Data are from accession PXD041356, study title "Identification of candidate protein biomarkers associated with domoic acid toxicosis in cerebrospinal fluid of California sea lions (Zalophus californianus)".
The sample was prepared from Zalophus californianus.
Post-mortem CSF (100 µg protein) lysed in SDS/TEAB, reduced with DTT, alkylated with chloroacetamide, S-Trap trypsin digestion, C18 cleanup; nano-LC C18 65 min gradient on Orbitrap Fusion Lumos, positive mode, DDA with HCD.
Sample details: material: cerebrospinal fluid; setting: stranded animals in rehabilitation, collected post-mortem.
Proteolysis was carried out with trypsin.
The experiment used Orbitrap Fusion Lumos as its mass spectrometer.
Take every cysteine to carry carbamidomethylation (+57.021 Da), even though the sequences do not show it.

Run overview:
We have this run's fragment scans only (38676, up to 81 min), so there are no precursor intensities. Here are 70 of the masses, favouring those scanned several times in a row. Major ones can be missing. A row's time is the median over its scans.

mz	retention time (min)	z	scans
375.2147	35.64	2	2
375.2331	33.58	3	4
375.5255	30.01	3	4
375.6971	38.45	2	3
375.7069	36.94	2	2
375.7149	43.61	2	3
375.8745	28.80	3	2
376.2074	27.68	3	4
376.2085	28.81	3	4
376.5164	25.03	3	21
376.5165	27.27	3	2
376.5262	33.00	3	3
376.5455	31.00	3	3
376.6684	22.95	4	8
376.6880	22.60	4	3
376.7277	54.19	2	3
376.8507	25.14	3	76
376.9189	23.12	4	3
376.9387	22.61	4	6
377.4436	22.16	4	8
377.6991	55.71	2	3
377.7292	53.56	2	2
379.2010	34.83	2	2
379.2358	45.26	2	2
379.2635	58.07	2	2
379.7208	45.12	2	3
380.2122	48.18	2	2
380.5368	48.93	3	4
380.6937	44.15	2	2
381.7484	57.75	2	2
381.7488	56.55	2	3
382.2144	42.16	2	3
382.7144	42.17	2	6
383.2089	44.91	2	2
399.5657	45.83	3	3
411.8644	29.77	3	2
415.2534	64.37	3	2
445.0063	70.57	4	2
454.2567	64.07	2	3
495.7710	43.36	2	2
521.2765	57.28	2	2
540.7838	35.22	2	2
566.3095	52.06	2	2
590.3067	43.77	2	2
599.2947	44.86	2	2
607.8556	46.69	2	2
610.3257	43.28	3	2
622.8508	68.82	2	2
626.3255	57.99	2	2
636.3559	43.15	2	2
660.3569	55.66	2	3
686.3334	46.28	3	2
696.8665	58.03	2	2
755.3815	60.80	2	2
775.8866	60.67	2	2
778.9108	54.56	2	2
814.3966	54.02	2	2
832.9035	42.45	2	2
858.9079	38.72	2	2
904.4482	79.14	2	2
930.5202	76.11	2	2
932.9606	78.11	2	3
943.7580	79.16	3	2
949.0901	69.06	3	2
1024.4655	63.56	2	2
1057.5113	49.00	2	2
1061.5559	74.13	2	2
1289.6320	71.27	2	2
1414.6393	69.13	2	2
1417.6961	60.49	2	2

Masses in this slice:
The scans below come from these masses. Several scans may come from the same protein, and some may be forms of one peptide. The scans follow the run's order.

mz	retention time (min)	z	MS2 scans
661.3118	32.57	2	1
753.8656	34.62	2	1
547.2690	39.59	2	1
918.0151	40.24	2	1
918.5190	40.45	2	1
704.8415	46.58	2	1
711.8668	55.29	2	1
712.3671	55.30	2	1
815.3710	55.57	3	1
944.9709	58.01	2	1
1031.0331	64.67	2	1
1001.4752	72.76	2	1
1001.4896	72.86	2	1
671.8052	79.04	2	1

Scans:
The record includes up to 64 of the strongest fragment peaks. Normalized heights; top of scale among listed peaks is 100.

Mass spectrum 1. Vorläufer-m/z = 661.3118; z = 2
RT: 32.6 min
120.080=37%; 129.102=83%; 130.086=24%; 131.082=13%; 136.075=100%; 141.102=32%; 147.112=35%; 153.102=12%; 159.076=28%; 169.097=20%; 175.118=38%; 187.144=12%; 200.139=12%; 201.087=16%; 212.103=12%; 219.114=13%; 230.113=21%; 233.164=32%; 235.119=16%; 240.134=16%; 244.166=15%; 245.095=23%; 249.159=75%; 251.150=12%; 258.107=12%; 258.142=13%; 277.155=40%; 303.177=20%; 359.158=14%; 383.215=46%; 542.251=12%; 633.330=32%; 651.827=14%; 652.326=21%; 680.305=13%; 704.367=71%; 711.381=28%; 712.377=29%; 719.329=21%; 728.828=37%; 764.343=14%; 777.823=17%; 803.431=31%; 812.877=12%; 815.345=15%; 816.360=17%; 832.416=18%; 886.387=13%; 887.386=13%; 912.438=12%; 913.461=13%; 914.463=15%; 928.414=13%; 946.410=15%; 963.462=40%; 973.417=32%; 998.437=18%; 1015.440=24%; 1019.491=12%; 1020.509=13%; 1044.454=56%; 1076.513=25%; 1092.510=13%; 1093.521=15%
Ion assignments:
175.118 y1 +R
633.330 y6
704.367 y7 +A
803.431 y8 +V
963.462 y9 +C
1092.510 y10 +E
159.076 b2 +TG
230.113 b3 +A
359.158 b4 +E
212.103 b3-H2O
131.082 a2
1093.521 y10 isotope
Interpretation: TGAECVASNSLGR, 0.99

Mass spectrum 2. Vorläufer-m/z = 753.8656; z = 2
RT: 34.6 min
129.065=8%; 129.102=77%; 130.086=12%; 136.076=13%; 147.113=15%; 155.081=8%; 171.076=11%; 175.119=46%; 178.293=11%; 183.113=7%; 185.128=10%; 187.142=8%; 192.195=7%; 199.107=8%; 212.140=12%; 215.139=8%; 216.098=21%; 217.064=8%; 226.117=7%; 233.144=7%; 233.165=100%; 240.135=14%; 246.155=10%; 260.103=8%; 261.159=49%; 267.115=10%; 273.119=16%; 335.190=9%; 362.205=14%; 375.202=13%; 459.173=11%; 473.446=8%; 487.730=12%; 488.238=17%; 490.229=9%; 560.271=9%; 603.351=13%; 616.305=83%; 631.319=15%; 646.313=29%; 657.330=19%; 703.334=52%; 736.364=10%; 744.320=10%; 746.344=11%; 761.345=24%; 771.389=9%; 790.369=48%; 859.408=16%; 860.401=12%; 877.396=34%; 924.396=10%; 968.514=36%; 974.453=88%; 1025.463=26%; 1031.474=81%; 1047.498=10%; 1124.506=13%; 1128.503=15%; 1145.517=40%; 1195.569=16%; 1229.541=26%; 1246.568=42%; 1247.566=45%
Ion assignments:
175.119 y1 +R
616.305 y5
703.334 y6 +S
790.369 y7 +S
877.396 y8 +S
974.453 y9 +P
487.730 y9^2+
1031.474 y10 +G
1145.517 y11 +N
1246.568 y12 +T
261.159 b2 +FL
362.205 b3 +T
1229.541 y12-NH3
233.165 a2
155.081 internal GP
187.142 internal LT-CO
215.139 internal LT
216.098 internal TN
273.119 internal TNG
1247.566 y12 isotope
Interpretation: FLTNGPSSSPSQER, 0.99

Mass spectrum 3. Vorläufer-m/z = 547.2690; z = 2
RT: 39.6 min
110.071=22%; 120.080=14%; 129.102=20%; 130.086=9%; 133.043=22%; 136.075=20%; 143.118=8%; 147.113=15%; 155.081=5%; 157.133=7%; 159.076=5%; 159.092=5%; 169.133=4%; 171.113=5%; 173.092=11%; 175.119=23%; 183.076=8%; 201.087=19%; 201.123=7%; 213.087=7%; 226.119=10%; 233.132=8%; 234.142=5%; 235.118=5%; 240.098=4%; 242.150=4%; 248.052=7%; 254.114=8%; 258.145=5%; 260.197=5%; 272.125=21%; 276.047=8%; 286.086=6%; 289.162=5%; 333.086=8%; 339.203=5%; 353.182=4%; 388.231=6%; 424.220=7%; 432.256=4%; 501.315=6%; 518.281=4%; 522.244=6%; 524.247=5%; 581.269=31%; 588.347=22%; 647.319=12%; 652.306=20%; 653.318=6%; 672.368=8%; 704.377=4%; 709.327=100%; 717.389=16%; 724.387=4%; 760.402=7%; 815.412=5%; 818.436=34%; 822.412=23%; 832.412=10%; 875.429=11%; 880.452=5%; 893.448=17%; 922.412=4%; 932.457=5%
Ion assignments:
175.119 y1 +R
524.247 y4 +FSD
581.269 y5 +G
652.306 y6 +A
709.327 y7 +G
822.412 y8 +L
893.448 y9 +A
201.087 b2 +EA
272.125 b3 +A
183.076 b2-H2O
254.114 b3-H2O
424.220 b5-H2O
173.092 a2
143.118 internal LG-CO
171.113 internal LG
242.150 internal ALG
120.080 Imm-F
Interpretation: EAALGAGFSDR, 0.99

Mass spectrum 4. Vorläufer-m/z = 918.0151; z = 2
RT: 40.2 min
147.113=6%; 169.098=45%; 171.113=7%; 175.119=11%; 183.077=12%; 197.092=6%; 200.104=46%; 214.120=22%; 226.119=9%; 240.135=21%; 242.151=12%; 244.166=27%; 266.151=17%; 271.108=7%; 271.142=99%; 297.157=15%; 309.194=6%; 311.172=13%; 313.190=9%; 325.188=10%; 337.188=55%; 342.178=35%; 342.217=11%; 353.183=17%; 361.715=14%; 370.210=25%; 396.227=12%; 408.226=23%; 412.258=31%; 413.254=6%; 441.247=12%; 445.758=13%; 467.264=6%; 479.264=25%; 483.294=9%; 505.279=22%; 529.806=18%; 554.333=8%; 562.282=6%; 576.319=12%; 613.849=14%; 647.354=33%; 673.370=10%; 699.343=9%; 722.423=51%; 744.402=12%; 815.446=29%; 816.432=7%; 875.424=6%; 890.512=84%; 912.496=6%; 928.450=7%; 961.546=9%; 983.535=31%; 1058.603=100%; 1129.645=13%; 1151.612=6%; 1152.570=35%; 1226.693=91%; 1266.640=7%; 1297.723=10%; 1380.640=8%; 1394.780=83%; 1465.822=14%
Ion assignments:
147.113 y1 +K
244.166 y2 +P
412.258 y4 +PA
483.294 y5 +A
554.333 y6 +A
722.423 y8 +PA
890.512 y10 +PA
445.758 y10^2+
961.546 y11 +A
1058.603 y12 +P
529.806 y12^2+
1129.645 y13 +A
1226.693 y14 +P
613.849 y14^2+
1297.723 y15 +A
1394.780 y16 +P
1465.822 y17 +A
200.104 b2 +AQ
271.142 b3 +A
370.210 b4 +V
441.247 b5 +A
183.077 b2-NH3
353.183 b4-NH3
342.217 a4
413.254 a5
169.098 internal AP
171.113 internal AV
214.120 internal AAA
240.135 internal APA
242.151 internal AVA
266.151 internal PAP
311.172 internal APAA
337.188 internal APAP
408.226 internal PAPAA
479.264 internal PAPAAA
505.279 internal PAPAPA
Interpretation: AQAVAPAPAPAPAPAAAPAPK, 0.99

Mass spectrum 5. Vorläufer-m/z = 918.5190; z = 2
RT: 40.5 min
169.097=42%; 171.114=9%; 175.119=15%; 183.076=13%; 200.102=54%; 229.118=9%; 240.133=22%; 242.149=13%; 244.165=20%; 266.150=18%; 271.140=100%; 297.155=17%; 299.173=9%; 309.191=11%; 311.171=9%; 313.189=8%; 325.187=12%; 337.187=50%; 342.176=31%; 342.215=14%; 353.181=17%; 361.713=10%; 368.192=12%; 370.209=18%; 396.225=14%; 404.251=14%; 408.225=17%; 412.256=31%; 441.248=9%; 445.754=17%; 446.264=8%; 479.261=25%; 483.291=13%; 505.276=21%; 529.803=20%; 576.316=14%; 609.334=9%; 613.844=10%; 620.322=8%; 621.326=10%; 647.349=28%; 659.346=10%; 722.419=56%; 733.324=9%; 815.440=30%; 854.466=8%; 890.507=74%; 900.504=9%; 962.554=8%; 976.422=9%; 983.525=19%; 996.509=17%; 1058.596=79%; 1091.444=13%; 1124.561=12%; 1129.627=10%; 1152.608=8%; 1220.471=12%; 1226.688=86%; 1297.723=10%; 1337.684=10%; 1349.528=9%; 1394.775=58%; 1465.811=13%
Ion assignments:
244.165 y2 +PK
412.256 y4 +PA
483.291 y5 +A
722.419 y8 +PAA
890.507 y10 +PA
445.754 y10^2+
1058.596 y12 +PA
529.803 y12^2+
1129.627 y13 +A
1226.688 y14 +P
613.844 y14^2+
1297.723 y15 +A
1394.775 y16 +P
1465.811 y17 +A
200.102 b2 +AQ
271.140 b3 +A
370.209 b4 +V
441.248 b5 +A
609.334 b7 +PA
183.076 b2-NH3
353.181 b4-NH3
342.215 a4
169.097 internal AP
171.114 internal AV
240.133 internal APA
242.149 internal AVA
266.150 internal PAP
299.173 internal QAV
311.171 internal APAA
337.187 internal APAP
408.225 internal PAPAA
479.261 internal PAPAAA
505.276 internal PAPAPA
Interpretation: AQAVAPAPAPAPAPAAAPAPK picked at isotope +1, 0.99

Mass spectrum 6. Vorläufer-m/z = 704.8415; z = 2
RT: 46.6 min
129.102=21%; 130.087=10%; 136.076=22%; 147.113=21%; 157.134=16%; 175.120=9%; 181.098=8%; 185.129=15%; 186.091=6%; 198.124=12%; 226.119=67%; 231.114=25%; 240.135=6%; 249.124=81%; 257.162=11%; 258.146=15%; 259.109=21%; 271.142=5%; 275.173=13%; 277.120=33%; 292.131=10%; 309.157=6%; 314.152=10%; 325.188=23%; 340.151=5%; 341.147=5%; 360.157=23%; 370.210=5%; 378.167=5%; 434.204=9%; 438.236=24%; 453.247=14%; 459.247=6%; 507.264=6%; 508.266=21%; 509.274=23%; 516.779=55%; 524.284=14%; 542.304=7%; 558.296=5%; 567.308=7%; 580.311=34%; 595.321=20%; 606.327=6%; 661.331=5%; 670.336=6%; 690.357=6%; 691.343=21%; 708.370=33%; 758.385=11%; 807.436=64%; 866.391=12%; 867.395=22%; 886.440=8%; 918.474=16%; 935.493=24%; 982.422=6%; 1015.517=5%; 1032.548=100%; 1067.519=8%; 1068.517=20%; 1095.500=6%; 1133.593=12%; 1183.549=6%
Ion assignments: none
Interpretation: no peptide assigned
Part of the spectrum fits: EFTPQVQAAYQK/2 at m/z 705.36, with y1 147.113, y2 275.173, b2 277.120, b3 378.167, y3 438.236, y4 509.274, y5 580.311, y6 708.370, y7 807.436, y8 935.493, y9 1032.548, y10 1133.593

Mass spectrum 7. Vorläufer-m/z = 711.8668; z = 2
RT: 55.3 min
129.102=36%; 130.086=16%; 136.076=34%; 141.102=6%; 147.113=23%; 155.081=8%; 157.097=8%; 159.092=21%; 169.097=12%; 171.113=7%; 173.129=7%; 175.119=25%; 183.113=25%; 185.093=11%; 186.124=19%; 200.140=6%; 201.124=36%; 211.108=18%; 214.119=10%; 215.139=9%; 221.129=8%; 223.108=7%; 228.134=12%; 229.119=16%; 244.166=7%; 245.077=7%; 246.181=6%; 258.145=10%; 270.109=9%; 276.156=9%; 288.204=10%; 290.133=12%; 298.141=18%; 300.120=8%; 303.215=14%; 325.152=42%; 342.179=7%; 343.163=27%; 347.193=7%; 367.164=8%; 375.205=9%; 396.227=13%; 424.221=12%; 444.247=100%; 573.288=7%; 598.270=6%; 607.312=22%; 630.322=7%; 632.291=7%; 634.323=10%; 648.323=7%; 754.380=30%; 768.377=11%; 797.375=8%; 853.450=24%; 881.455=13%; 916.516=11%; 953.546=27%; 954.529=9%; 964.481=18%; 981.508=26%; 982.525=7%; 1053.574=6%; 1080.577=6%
Ion assignments:
147.113 y1 +K
276.156 y2 +E
347.193 y3 +A
444.247 y4 +P
607.312 y5 +Y
754.380 y6 +F
853.450 y7 +V
981.508 y8 +Q
1080.577 y9 +V
229.119 b2 +EV
343.163 b3 +N
129.102 y1-H2O
130.086 y1-NH3
258.145 y2-H2O
964.481 y8-NH3
211.108 b2-H2O
325.152 b3-H2O
424.221 b4-H2O
201.124 a2
141.102 internal PA-CO
169.097 internal PA
186.124 internal VN-CO
200.140 internal VQ-CO
214.119 internal VN
228.134 internal VQ
298.141 internal PAE
342.179 internal NVQ
375.205 internal QVF
136.076 Imm-Y
Interpretation: EVNVQVFYPAEK, 0.99

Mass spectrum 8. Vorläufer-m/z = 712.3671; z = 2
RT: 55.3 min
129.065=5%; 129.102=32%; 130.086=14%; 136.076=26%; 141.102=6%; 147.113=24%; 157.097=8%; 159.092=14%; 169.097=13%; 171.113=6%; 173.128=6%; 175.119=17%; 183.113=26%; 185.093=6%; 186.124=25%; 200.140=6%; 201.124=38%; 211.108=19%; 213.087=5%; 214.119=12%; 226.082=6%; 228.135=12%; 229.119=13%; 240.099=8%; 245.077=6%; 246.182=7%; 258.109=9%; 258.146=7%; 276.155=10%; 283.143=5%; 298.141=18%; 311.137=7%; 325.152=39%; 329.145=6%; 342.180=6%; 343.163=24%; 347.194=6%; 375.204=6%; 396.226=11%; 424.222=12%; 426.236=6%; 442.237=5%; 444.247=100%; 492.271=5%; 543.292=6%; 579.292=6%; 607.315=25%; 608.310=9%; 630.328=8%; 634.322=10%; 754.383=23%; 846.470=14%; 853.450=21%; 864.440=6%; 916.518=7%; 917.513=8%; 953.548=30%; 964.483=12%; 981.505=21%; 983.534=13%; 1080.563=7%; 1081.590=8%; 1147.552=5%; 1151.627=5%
Ion assignments:
147.113 y1 +K
276.155 y2 +E
347.194 y3 +A
444.247 y4 +P
607.315 y5 +Y
754.383 y6 +F
853.450 y7 +V
981.505 y8 +Q
1080.563 y9 +V
229.119 b2 +EV
343.163 b3 +N
442.237 b4 +V
129.102 y1-H2O
130.086 y1-NH3
258.146 y2-H2O
426.236 y4-H2O
964.483 y8-NH3
211.108 b2-H2O
325.152 b3-H2O
424.222 b4-H2O
201.124 a2
141.102 internal PA-CO
169.097 internal PA
186.124 internal VN-CO
200.140 internal VQ-CO
214.119 internal VN
228.135 internal VQ
298.141 internal PAE
342.180 internal NVQ
375.204 internal QVF
136.076 Imm-Y
Interpretation: EVNVQVFYPAEK picked at isotope +1, 0.99

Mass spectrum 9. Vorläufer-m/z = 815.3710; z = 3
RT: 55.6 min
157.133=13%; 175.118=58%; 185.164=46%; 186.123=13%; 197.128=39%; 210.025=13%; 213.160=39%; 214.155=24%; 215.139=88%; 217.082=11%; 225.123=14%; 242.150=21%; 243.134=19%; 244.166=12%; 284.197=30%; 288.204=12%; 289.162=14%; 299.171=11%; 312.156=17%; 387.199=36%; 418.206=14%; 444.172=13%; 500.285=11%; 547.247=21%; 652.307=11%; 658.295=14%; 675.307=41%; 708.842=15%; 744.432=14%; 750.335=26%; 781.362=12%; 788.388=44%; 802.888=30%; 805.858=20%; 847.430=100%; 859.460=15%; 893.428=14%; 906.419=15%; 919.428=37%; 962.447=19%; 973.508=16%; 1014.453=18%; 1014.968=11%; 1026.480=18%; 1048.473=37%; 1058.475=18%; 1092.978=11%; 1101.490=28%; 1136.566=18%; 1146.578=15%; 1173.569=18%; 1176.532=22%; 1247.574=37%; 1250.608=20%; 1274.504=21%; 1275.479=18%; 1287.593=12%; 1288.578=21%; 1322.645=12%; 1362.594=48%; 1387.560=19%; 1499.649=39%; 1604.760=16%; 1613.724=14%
Ion assignments:
175.118 y1 +R
289.162 y2 +N
418.206 y3 +E
547.247 y4 +E
675.307 y5 +Q
788.388 y6 +L
919.428 y7 +M
1048.473 y8 +E
1176.532 y9 +Q
1247.574 y10 +A
1362.594 y11 +D
1499.649 y12 +H
750.335 y12^2+
906.419 y15^2+ +AQL
1014.453 y17^2+ +SE
1101.490 y19^2+ +SS
243.134 b2 +EL
1092.978 y19-NH3^2+
225.123 b2-H2O
312.156 b3-H2O
215.139 a2
214.155 internal QL-CO
217.082 internal SE
242.150 internal QL
444.172 internal DAQE
Interpretation: ELSSSEAQLHDAQEMLQEENR, 0.99
Probably co-isolated: VIAINVDDPDAANYNDINDVKR/3 at m/z 815.40, with b2 213.160, b3 284.197, y6 744.432, y7 859.460, y8 973.508, y9 1136.566, y10 1250.608, y14 1604.760

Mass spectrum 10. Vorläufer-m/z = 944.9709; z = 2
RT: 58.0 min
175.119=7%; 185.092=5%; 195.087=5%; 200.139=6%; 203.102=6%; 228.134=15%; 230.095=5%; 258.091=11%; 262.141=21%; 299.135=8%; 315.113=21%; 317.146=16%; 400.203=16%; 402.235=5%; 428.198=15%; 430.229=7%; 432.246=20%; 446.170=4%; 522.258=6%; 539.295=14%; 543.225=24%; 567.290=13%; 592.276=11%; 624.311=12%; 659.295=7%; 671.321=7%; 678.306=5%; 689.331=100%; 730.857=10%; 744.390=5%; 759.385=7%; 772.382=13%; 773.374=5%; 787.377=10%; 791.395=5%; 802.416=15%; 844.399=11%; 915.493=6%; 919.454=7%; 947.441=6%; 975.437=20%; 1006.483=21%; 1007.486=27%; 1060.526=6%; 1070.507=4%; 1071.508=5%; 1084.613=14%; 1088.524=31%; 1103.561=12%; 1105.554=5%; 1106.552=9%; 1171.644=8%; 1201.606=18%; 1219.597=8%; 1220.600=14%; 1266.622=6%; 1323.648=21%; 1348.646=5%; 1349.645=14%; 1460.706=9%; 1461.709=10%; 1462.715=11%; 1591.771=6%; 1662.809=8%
Ion assignments:
175.119 y1 +R
678.306 y6
791.395 y7 +L
919.454 y9 +GA
1006.483 y10 +S
1105.554 y11 +V
1219.597 y12 +N
1348.646 y13 +E
1461.709 y14 +L
228.134 b2 +VQ
773.374 y7-H2O
1088.524 y11-NH3
787.377 y15-NH3^2+
200.139 a2
1462.715 y14 isotope
Interpretation: VQAELENVSGALSEAESR, 0.99

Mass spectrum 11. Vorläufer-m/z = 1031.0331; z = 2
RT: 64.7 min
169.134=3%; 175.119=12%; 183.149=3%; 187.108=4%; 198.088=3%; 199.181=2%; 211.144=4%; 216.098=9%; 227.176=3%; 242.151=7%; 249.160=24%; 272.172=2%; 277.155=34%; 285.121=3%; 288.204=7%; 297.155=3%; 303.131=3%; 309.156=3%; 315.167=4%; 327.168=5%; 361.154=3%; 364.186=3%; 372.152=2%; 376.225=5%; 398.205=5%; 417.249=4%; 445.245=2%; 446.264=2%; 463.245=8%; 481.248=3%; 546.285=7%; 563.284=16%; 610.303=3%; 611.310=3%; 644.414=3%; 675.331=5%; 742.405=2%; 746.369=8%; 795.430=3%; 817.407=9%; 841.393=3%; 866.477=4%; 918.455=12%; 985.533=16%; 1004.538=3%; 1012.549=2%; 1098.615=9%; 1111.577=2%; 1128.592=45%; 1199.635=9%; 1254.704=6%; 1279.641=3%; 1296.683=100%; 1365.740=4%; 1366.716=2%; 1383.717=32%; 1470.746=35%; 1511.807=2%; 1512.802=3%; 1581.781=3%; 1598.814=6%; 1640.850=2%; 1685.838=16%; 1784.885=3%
Ion assignments:
175.119 y1 +R
288.204 y2 +L
417.249 y3 +E
546.285 y4 +E
675.331 y5 +E
746.369 y6 +A
817.407 y7 +A
918.455 y8 +T
1128.592 y10 +PL
1199.635 y11 +A
1296.683 y12 +P
1383.717 y13 +S
1470.746 y14 +S
1598.814 y15 +Q
1685.838 y16 +S
277.155 b2 +YL
376.225 b3 +V
1581.781 y15-NH3
445.245 b4-H2O
249.160 a2
183.149 internal PL-CO
187.108 internal VS
198.088 internal SQ-H2O
211.144 internal PL
216.098 internal SQ
285.121 internal SQS-H2O
297.155 internal VSQ-H2O
303.131 internal SQS
315.167 internal VSQ
Interpretation: YLVSQSSPAPLTAAEEELR, 0.99

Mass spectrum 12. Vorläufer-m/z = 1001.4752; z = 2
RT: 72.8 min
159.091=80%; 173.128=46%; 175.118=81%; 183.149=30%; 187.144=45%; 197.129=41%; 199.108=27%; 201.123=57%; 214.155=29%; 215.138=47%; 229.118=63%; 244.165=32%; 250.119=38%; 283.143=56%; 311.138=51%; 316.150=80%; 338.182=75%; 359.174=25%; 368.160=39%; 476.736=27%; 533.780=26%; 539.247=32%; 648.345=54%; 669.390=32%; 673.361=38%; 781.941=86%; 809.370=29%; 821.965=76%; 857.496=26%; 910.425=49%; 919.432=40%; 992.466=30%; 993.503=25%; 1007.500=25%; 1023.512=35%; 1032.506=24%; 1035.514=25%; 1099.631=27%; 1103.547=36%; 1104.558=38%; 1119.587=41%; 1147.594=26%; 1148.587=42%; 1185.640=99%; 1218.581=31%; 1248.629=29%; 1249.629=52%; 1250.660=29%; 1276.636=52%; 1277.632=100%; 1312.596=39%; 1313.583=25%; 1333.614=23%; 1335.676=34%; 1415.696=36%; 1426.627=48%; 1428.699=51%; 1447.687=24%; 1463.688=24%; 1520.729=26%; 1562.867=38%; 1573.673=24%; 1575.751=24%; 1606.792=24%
Ion assignments:
175.118 y1 +R
673.361 y5
919.432 y7 +MD
1032.506 y8 +I
1103.547 y9 +A
1218.581 y10 +D
1333.614 y11 +D
1575.751 y13 +EL
1428.699 y12-H2O
539.247 b5-NH3
1312.596 b12-NH3
214.155 a2
992.466 precursor-H2O^2+
1104.558 y9 isotope
Interpretation: QLGQELDDAIMDLEQQR, 0.90
Probably co-isolated: SLDLFNCEITNLEDYR/2 at m/z 1001.46, with b2 201.123, b3 316.150, y2 338.182, y7 910.425, y8 1023.512, y11 1426.627

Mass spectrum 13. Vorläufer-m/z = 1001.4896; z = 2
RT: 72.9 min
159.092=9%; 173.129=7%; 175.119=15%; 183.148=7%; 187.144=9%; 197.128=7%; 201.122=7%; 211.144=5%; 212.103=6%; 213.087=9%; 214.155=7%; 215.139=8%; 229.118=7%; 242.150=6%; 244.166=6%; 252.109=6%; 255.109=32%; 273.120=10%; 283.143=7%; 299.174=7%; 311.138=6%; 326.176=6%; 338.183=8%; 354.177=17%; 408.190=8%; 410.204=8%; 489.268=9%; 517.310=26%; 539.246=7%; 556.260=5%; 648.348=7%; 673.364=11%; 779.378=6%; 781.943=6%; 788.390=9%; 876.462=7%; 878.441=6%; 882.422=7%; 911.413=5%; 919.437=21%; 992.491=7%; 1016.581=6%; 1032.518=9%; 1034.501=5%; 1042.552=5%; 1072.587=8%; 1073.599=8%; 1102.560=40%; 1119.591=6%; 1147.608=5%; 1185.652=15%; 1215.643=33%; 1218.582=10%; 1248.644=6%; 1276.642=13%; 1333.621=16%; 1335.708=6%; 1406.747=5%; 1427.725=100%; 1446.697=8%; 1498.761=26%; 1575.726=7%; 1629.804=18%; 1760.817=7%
Same precursor as scan 12 and at about the same time. Shared peaks include scan 12's y1, y5, y7, y8, y10, y11 and y13.
Ion assignments:
175.119 y1 +R
673.364 y5
788.390 y6 +D
919.437 y7 +M
1032.518 y8 +I
1218.582 y10 +DA
1333.621 y11 +D
1446.697 y12 +L
1575.726 y13 +E
1760.817 y15 +GQ
242.150 b2 +QL
299.174 b3 +G
779.378 y13-H2O^2+
410.204 b4-NH3
539.246 b5-NH3
214.155 a2
992.491 precursor-H2O^2+
Interpretation: QLGQELDDAIMDLEQQR, 0.90

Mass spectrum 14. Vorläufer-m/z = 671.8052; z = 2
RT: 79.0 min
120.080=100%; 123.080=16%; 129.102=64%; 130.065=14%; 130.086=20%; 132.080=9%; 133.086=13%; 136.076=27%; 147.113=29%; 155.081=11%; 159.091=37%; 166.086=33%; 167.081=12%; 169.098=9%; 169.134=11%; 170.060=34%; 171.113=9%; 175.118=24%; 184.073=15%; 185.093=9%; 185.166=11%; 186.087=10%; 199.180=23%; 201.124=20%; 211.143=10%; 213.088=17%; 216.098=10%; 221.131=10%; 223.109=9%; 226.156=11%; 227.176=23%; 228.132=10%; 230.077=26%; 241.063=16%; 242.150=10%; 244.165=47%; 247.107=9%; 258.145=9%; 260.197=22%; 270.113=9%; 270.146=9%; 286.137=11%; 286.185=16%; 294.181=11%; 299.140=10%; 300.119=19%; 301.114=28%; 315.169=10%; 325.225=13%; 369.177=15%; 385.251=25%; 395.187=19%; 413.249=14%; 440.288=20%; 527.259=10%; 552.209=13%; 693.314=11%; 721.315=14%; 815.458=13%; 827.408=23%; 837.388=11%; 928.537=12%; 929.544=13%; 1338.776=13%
Ion assignments: none
Interpretation: not identified

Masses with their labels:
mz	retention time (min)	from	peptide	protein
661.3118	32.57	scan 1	TGAECVASNSLGR	MCAM
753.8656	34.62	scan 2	FLTNGPSSSPSQER	MYH14
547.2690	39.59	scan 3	EAALGAGFSDR	HADHB
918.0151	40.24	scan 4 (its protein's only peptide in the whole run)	AQAVAPAPAPAPAPAAAPAPK	RPL29 (rests on one peptide)
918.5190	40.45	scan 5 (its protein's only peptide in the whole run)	AQAVAPAPAPAPAPAAAPAPK picked at isotope +1	RPL29 (rests on one peptide)
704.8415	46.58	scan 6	not assigned	-
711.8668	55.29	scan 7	EVNVQVFYPAEK	MCAM
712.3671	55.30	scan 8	EVNVQVFYPAEK picked at isotope +1	MCAM
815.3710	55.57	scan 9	ELSSSEAQLHDAQEMLQEENR	MYH14
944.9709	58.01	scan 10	VQAELENVSGALSEAESR	MYH14
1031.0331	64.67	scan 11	YLVSQSSPAPLTAAEEELR	TWF1
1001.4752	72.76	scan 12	QLGQELDDAIMDLEQQR	MYH14
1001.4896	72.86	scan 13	QLGQELDDAIMDLEQQR	MYH14
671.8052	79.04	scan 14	not assigned	-

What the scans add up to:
- Scans 1, 7 and 8: 2 peptides of Cell surface glycoprotein MUC18 (MCAM, A0A6J2BTV5). These scans cover residues 305-316 and 560-572 of its 703 residues.
- Scans 2, 9, 10, 12 and 13: 4 peptides of Myosin-14 isoform X4 (MYH14, A0A6P9FFZ0). These scans cover residues 366-379, 1372-1389, 1396-1416 and 1511-1527 of its 2066 residues.